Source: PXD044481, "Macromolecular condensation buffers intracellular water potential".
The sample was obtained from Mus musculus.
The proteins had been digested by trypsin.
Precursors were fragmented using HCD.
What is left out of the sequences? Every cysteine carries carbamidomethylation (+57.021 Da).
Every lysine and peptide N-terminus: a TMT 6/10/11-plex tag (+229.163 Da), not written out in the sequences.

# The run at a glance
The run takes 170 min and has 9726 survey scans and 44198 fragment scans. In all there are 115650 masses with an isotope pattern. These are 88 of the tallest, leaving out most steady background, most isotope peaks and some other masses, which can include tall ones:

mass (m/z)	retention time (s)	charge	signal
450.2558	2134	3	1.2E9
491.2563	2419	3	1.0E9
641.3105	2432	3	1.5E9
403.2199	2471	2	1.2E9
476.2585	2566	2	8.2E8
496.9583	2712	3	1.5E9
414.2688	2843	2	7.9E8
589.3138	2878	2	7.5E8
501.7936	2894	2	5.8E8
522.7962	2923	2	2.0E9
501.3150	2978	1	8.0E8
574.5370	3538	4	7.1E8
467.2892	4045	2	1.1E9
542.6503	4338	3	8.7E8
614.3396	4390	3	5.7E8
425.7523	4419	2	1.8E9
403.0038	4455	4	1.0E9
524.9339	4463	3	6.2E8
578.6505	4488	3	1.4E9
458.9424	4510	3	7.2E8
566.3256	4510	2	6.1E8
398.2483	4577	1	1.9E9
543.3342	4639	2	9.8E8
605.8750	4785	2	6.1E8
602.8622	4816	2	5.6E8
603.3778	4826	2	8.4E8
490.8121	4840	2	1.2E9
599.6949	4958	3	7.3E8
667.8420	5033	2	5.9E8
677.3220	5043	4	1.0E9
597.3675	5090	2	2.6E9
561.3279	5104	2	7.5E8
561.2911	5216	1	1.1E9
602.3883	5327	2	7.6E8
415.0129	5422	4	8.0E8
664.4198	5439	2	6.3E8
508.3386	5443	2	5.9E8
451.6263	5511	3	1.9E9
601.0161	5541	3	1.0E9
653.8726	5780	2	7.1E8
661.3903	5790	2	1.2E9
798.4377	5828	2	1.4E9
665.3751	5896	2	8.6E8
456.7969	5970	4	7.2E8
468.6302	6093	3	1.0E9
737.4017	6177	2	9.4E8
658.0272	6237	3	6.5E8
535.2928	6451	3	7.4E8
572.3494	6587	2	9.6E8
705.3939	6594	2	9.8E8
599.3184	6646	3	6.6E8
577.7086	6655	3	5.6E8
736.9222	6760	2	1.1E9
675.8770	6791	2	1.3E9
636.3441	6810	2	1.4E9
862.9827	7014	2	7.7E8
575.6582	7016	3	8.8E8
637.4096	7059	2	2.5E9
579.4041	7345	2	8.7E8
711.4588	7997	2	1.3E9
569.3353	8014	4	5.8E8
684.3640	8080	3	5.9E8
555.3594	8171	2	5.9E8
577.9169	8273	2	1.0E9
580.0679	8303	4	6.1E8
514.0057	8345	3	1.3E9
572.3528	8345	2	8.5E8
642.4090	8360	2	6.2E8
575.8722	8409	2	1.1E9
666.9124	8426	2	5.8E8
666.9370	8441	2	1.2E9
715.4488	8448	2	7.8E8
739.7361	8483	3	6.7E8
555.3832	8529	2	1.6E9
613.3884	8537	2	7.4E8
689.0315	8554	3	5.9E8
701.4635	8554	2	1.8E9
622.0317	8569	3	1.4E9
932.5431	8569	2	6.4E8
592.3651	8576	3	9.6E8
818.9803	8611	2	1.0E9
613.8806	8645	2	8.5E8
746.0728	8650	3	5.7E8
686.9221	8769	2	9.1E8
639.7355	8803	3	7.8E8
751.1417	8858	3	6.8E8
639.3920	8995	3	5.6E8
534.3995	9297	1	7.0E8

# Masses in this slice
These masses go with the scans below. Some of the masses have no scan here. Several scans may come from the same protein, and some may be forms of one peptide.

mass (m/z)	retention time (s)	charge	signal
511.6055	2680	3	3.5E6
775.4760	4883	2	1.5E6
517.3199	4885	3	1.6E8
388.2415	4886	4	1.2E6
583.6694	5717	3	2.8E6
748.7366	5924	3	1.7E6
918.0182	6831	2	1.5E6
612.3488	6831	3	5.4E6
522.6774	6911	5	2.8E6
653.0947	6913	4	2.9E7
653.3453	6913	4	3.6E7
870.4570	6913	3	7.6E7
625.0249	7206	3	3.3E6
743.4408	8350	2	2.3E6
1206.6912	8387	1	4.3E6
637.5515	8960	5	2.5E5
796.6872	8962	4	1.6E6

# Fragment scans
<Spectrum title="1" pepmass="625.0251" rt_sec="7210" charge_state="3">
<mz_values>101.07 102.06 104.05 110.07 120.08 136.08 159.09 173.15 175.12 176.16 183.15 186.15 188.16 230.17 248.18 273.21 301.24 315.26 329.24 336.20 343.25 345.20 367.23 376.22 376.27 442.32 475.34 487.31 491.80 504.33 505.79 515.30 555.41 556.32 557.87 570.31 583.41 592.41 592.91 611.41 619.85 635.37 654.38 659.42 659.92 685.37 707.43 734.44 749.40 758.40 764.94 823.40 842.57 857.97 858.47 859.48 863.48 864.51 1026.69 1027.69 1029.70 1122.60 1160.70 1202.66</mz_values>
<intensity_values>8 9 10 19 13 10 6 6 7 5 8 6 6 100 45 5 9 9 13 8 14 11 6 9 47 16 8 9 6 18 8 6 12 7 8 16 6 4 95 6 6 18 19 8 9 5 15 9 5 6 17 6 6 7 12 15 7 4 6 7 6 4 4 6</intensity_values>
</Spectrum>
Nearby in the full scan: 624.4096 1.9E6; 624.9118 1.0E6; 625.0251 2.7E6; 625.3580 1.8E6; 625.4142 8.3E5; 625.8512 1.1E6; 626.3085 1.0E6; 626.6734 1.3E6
Proposed peptide: DGLRPLEEVMQK
Reliability: very high, 99%
Protein: tRNA-dihydrouridine(20) synthase [NAD(P)+]-like (Dus2, Q9D7B1)
Fragment annotation: Q immonium = 101.07, E immonium = 102.06, M immonium = 104.05, tag ion = 230.17, b4++ = 336.20, b1 = 345.20, b5-NH3++ = 376.22, y1 = 376.27, a3 = 487.31, y2 = 504.33, b7++ = 505.79, b3 = 515.30, b8++ = 570.31, b9++ = 619.85, y3 = 635.37, b4-NH3 = 654.38, b10++ = 685.37, y4 = 734.44, b11++ = 749.40, y11++ = 764.94, y5 = 863.48, b6-NH3 = 864.51, b8-NH3 = 1122.60, y8 = 1202.66

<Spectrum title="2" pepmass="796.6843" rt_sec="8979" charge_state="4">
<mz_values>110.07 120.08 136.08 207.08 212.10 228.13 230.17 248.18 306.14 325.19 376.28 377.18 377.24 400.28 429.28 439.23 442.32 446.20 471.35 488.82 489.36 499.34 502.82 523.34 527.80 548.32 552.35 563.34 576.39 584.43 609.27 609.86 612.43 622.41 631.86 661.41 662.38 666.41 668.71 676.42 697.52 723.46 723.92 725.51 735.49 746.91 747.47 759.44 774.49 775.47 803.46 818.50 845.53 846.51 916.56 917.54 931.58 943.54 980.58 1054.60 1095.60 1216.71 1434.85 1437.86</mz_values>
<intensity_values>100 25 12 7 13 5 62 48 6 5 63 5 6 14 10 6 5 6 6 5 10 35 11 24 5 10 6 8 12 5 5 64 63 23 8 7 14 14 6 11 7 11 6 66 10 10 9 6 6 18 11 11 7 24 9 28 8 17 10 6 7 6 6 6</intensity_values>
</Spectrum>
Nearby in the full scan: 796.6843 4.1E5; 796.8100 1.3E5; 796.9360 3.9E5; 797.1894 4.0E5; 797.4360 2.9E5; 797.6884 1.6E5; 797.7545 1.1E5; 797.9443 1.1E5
Proposed peptide: FWVLAAHPNLNLFAAGHDGGMIVFK
Reliability: very high, 99%
Protein: Coatomer subunit alpha (Copa, Q8CIE6)
Fragment annotation: H immonium = 110.07, F immonium = 120.08, tag ion = 230.17, internal-PNL = 325.19, y1 = 376.28, b1 = 377.24, internal-PNLN = 439.23, y2 = 523.34, b7++ = 527.80, y3 = 622.41, b3 = 662.38, y4 = 735.49, b11++ = 746.91, b4 = 775.47, b12++ = 803.46, b5 = 846.51, b6 = 917.54, y7 = 980.58, b7 = 1054.60, y8 = 1095.60

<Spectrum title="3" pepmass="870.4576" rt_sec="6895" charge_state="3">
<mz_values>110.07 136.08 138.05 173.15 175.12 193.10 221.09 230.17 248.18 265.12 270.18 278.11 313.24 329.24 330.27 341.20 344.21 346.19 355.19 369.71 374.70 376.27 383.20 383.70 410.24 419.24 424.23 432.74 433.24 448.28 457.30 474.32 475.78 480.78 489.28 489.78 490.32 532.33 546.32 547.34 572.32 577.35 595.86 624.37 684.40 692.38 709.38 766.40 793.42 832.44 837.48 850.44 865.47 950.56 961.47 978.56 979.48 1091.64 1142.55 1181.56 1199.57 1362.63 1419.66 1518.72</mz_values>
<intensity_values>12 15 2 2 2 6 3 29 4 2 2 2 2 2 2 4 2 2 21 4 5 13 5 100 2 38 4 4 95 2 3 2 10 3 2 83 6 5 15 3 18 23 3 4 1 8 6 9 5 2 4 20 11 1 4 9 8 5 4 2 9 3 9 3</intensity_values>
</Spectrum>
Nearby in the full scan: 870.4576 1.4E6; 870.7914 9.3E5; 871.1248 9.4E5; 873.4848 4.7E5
Proposed peptide: NLDHGVLLVGYGYEGTDSNK
Reliability: very high, 99%
Protein: Procathepsin L (Ctsl, P06797)
Fragment annotation: H immonium = 110.07, Y immonium = 136.08, internal-GY-CO = 193.10, internal-GY = 221.09, tag ion = 230.17, internal-GVL = 270.18, internal-GYG = 278.11, b1 = 344.21, b4-H2O++ = 346.19, b4++ = 355.19, b5-H2O++ = 374.70, y1 = 376.27, b5++ = 383.70, b6-H2O++ = 424.23, b6++ = 433.24, b2 = 457.30, b7-H2O++ = 480.78, b7++ = 489.78, y2 = 490.32, b8++ = 546.32, b3 = 572.32, y3 = 577.35, b9++ = 595.86, b10++ = 624.37, y4 = 692.38, b4 = 709.38, b5 = 766.40, y5 = 793.42, y6-H2O = 832.44, a6 = 837.48, y6 = 850.44, b6 = 865.47, a7 = 950.56, y7-H2O = 961.47, b7 = 978.56, y7 = 979.48, b8 = 1091.64, y8 = 1142.55, y9-H2O = 1181.56, y9 = 1199.57, y10 = 1362.63, y11 = 1419.66, y12 = 1518.72

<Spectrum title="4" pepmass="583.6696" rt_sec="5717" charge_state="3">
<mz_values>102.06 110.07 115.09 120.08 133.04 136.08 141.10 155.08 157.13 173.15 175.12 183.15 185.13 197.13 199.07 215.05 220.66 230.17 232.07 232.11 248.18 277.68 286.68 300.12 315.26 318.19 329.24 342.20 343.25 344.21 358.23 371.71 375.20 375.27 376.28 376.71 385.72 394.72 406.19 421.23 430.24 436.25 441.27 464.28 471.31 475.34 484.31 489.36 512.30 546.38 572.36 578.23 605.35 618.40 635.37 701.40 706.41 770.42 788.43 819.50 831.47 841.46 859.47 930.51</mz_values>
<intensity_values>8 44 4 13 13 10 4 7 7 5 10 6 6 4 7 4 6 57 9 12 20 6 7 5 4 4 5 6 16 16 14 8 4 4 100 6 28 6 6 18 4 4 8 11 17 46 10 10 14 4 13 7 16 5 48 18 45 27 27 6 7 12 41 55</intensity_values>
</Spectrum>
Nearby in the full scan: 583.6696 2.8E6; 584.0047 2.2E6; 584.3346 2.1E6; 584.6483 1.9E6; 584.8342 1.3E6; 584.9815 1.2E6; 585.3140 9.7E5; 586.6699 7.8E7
Proposed peptide: QLTESAAIACVK
Reliability: very high, 99%
Protein: Neurofibromin (Nf1, Q04690)
Fragment annotation: E immonium = 102.06, C(cam) immonium = 133.04, internal-AI-CO = 157.13, internal-AI = 185.13, tag ion = 230.17, internal-AC = 232.07, y3++ = 318.19, b1 = 358.23, y1 = 376.28, b2 = 471.31, y2 = 475.34, b3 = 572.36, y3 = 635.37, b4 = 701.40, y4 = 706.41, b5-H2O = 770.42, b5 = 788.43, y5 = 819.50, a6 = 831.47, b6-H2O = 841.46, b6 = 859.47, b7 = 930.51

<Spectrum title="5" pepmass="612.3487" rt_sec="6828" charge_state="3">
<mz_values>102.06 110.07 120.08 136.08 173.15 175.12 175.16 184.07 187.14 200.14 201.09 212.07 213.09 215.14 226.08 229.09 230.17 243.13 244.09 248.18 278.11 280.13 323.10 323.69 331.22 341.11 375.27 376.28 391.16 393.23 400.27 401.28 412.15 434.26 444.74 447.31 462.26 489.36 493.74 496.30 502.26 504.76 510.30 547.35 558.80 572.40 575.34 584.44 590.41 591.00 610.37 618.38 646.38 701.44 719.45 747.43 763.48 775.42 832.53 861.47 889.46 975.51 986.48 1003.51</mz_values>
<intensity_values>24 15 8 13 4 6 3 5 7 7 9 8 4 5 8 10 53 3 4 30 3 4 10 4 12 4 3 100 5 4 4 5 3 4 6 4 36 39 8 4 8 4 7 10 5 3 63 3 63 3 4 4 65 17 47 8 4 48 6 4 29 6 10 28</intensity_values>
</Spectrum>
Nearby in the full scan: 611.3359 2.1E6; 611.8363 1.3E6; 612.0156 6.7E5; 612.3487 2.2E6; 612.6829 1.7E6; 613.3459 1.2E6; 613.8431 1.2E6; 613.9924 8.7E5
Proposed peptide: TMLAENNLETLK
Reliability: very high, 99%
Protein: Caspase-8 (Casp8, O89110)
Fragment annotation: E immonium = 102.06, internal-TL-CO = 187.14, internal-AE = 201.09, internal-TL = 215.14, internal-EN-H2O = 226.08, internal-NN = 229.09, tag ion = 230.17, internal-LE = 243.13, internal-EN = 244.09, b1 = 331.22, y1 = 376.28, a2 = 434.26, b2 = 462.26, y2 = 489.36, a3 = 547.35, y3-H2O = 572.40, b3 = 575.34, y3 = 590.41, a4 = 618.38, b4 = 646.38, y4-H2O = 701.44, y4 = 719.45, a5 = 747.43, b5 = 775.42, y5 = 832.53, a6 = 861.47, b6 = 889.46, a7 = 975.51, b7-NH3 = 986.48, b7 = 1003.51

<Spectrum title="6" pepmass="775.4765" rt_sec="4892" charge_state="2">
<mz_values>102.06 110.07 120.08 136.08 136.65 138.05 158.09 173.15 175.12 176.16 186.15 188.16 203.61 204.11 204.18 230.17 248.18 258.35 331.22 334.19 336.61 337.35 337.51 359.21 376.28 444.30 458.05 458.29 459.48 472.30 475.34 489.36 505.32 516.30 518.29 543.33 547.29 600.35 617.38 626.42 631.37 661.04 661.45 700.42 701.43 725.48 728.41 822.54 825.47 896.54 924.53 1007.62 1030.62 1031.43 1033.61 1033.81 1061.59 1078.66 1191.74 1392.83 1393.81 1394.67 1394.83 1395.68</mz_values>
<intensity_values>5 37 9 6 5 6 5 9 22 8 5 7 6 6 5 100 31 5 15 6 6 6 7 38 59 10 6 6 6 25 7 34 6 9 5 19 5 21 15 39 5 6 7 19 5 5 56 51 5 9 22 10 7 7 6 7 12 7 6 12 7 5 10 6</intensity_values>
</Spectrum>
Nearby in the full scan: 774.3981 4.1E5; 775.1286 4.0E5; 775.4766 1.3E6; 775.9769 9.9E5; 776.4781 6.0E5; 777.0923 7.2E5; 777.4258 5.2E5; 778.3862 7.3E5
Proposed peptide: ELAGQPVHLK
Reliability: very high, 99%
Protein: Calpain-1 catalytic subunit (Capn1, O35350)
Fragment annotation: E immonium = 102.06, H immonium = 110.07, tag ion = 230.17, a1 = 331.22, internal-PVH = 334.19, b1 = 359.21, y1 = 376.28, a2 = 444.30, b2 = 472.30, y2 = 489.36, b3 = 543.33, b4 = 600.35, y3 = 626.42, a5 = 700.42, y4 = 725.48, b5 = 728.41, y5 = 822.54, b6 = 825.47, a7 = 896.54, b7 = 924.53, y7 = 1007.62, b8 = 1061.59, y8 = 1078.66, y9 = 1191.74

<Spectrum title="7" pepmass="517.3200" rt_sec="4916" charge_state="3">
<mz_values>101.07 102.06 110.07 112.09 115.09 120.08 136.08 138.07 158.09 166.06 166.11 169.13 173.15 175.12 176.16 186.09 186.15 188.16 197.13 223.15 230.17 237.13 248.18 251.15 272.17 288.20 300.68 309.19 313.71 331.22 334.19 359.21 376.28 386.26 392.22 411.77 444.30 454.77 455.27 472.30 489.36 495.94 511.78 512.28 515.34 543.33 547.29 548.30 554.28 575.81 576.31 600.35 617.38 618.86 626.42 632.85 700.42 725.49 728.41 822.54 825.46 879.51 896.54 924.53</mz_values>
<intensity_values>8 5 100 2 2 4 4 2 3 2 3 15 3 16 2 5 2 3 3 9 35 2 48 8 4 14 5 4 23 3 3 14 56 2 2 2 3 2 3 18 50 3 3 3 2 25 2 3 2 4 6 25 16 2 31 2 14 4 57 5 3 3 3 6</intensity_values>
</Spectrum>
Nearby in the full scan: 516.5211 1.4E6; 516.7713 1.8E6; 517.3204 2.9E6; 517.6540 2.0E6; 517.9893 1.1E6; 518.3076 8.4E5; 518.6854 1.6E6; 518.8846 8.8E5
Same neutral mass as scan 6, in a different charge state and at about the same time. Shared peaks include that scan's b5, b6, b7, y1, y2, y3, y4 and y5.
Proposed peptide: ELAGQPVHLK
Reliability: very high, 99%
Protein: Calpain-1 catalytic subunit (Capn1, O35350)
Fragment annotation: Q immonium = 101.07, E immonium = 102.06, H immonium = 110.07, internal-GQ-CO = 158.09, internal-PV-CO = 169.13, internal-GQ = 186.09, internal-PV = 197.13, internal-HL-CO = 223.15, tag ion = 230.17, internal-VH = 237.13, internal-HL = 251.15, y3++ = 313.71, a1 = 331.22, internal-PVH = 334.19, b1 = 359.21, y1 = 376.28, y5++ = 411.77, a2 = 444.30, b2 = 472.30, y2 = 489.36, a3 = 515.34, b3 = 543.33, b4 = 600.35, y3 = 626.42, a5 = 700.42, y4 = 725.49, b5 = 728.41, y5 = 822.54, b6 = 825.46, a7 = 896.54, b7 = 924.53

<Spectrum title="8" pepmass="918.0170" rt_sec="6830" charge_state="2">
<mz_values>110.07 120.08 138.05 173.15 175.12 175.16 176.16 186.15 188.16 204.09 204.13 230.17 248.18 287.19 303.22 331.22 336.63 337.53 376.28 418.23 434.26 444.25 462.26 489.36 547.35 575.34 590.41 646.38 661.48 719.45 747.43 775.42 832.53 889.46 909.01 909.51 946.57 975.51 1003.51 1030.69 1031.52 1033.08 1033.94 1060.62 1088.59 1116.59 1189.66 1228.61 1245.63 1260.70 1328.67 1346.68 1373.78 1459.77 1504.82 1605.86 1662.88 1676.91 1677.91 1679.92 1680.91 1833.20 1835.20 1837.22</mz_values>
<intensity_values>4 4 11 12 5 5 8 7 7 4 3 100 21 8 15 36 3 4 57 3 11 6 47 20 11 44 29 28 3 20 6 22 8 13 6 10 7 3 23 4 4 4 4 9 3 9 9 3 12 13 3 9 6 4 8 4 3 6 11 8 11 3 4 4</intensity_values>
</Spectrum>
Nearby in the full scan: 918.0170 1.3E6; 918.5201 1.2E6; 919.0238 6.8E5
Same neutral mass as scan 5, in a different charge state and at about the same time. Recurring here: scan 5's b5, b6, b7, y1, y2, y3, y4 and y5.
Proposed peptide: TMLAENNLETLK
Reliability: very high, 99%
Protein: Caspase-8 (Casp8, O89110)
Fragment annotation: tag ion = 230.17, a1 = 303.22, b1 = 331.22, y1 = 376.28, a2 = 434.26, b2-H2O = 444.25, b2 = 462.26, y2 = 489.36, a3 = 547.35, b3 = 575.34, y3 = 590.41, b4 = 646.38, y4 = 719.45, a5 = 747.43, b5 = 775.42, y5 = 832.53, b6 = 889.46, prec-H2O++ = 909.01, prec-NH3++ = 909.51, y6 = 946.57, a7 = 975.51, b7 = 1003.51, y7 = 1060.62, a8 = 1088.59, b8 = 1116.59, y8 = 1189.66, b9-NH3 = 1228.61, b9 = 1245.63, y9 = 1260.70, b10-H2O = 1328.67, b10 = 1346.68, y10 = 1373.78, b11 = 1459.77, y11 = 1504.82

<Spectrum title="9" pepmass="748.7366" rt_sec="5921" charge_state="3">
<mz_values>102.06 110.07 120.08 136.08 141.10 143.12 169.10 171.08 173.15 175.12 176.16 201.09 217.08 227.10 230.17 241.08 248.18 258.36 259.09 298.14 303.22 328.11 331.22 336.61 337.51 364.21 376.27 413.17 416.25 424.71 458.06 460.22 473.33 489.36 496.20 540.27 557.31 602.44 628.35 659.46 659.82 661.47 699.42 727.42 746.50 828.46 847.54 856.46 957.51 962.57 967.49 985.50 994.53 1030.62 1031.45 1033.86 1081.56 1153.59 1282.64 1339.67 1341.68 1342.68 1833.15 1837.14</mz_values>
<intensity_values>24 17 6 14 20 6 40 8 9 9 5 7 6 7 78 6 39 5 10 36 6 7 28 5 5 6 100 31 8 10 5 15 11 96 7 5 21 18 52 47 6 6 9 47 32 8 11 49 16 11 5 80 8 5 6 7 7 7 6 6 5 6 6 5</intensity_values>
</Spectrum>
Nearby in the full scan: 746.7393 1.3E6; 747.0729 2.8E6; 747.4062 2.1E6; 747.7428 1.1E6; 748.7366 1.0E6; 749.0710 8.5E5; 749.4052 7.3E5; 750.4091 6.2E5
Proposed peptide: TPEAVEEPAEDTSGIIK
Reliability: very high, 99%
Protein: tRNA-dihydrouridine(20) synthase [NAD(P)+]-like (Dus2, Q9D7B1)
Fragment annotation: E immonium = 102.06, internal-PA-CO = 141.10, internal-PA = 169.10, internal-EA = 201.09, internal-DT = 217.08, internal-PE = 227.10, tag ion = 230.17, internal-EE-H2O = 241.08, internal-EE = 259.09, internal-PEA = 298.14, a1 = 303.22, b1 = 331.22, y1 = 376.27, internal-PAED = 413.17, y2 = 489.36, b3 = 557.31, y3 = 602.44, b4 = 628.35, y4 = 659.46, a5 = 699.42, b5 = 727.42, y5 = 746.50, a6 = 828.46, y6 = 847.54, b6 = 856.46, y16++ = 957.51, y7 = 962.57, b7-H2O = 967.49, b7 = 985.50, b9 = 1153.59, b10 = 1282.64

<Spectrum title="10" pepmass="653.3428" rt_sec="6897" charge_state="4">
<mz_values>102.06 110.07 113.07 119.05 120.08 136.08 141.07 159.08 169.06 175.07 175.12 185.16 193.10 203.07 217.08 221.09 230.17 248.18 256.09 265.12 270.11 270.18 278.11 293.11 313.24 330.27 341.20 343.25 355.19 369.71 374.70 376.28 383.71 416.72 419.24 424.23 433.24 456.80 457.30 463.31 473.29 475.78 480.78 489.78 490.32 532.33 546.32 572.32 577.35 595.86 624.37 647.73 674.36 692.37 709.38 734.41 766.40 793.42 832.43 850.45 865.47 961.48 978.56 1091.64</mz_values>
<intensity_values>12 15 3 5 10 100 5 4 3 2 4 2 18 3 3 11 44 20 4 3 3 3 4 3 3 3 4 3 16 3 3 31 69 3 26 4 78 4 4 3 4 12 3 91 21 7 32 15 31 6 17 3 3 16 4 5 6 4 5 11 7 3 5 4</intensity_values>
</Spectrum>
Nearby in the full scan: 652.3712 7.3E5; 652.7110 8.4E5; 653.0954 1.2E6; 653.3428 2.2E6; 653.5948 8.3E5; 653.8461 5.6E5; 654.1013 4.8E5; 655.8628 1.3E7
Proposed peptide: NLDHGVLLVGYGYEGTDSNK with an M+1 precursor
Reliability: very high, 99%
Protein: Procathepsin L (Ctsl, P06797)
Fragment annotation: E immonium = 102.06, H immonium = 110.07, Y immonium = 136.08, internal-GT-H2O = 141.07, internal-GT = 159.08, internal-DS-CO = 175.07, internal-GY-CO = 193.10, internal-DS = 203.07, internal-TD = 217.08, internal-GY = 221.09, tag ion = 230.17, internal-YE-CO = 265.12, internal-GVL = 270.18, internal-GYG = 278.11, internal-YE = 293.11, b4++ = 355.19, b5-H2O++ = 374.70, y1 = 376.28, b5++ = 383.71, y6-H2O++ = 416.72, b6-H2O++ = 424.23, b6++ = 433.24, b2 = 457.30, y2-NH3 = 473.29, b7-H2O++ = 480.78, b7++ = 489.78, y2 = 490.32, b8++ = 546.32, b3 = 572.32, y3 = 577.35, b9++ = 595.86, b10++ = 624.37, y4-H2O = 674.36, y4 = 692.37, b4 = 709.38, b12++ = 734.41, b5 = 766.40, y5 = 793.42, y6-H2O = 832.43, y6 = 850.45, b6 = 865.47, y7-H2O = 961.48, b7 = 978.56, b8 = 1091.64

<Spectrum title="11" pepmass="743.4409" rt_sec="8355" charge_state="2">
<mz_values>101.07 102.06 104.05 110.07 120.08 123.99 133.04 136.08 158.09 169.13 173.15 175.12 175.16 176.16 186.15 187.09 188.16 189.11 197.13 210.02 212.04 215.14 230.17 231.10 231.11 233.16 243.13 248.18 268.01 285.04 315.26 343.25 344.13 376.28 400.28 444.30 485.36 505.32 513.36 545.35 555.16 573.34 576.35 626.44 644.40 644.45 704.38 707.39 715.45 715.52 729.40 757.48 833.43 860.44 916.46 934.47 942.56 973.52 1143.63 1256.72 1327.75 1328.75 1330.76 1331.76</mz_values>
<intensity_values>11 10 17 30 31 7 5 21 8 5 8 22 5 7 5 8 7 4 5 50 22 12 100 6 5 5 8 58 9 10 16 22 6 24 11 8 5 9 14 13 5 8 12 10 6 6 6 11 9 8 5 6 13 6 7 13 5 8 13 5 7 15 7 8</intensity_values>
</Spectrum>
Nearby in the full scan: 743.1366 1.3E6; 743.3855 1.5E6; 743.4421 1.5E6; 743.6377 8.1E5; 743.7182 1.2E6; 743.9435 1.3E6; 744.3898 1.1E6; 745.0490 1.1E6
Proposed peptide: LGLLMGAGAQGLR
Reliability: very high, 99%
Protein: Anaphase-promoting complex subunit 2 (Anapc2, Q8BZQ7)
Fragment annotation: Q immonium = 101.07, M immonium = 104.05, y1-NH3 = 158.09, y1 = 175.12, tag ion = 230.17, a1 = 315.26, b1 = 343.25, b2 = 400.28, a3 = 485.36, b3 = 513.36, b4 = 626.44, y8 = 729.40, b5 = 757.48, y9 = 860.44, b8 = 942.56, y10 = 973.52, y12 = 1143.63

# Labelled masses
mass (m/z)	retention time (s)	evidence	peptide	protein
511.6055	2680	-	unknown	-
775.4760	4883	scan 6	ELAGQPVHLK	Capn1
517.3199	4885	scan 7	ELAGQPVHLK	Capn1
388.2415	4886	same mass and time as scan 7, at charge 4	ELAGQPVHLK	Capn1
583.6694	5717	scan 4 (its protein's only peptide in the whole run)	QLTESAAIACVK	Nf1 (rests on one peptide)
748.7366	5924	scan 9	TPEAVEEPAEDTSGIIK	Dus2
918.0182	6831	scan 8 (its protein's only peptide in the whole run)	TMLAENNLETLK	Casp8 (rests on one peptide)
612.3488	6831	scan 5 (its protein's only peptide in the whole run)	TMLAENNLETLK	Casp8 (rests on one peptide)
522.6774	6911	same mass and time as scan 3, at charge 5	NLDHGVLLVGYGYEGTDSNK	Ctsl
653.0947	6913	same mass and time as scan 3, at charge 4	NLDHGVLLVGYGYEGTDSNK	Ctsl
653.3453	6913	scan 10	NLDHGVLLVGYGYEGTDSNK with an M+1 precursor	Ctsl
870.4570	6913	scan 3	NLDHGVLLVGYGYEGTDSNK	Ctsl
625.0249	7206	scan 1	DGLRPLEEVMQK	Dus2
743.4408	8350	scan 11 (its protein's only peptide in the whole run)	LGLLMGAGAQGLR	Anapc2 (rests on one peptide)
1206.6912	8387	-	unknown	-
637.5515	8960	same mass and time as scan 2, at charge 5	FWVLAAHPNLNLFAAGHDGGMIVFK	Copa
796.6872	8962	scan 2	FWVLAAHPNLNLFAAGHDGGMIVFK	Copa

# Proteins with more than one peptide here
- Scans 1 and 9: 2 peptides of tRNA-dihydrouridine(20) synthase [NAD(P)+]-like (Dus2, Q9D7B1). These scans cover residues 255-266 and 338-354 of its 493 residues.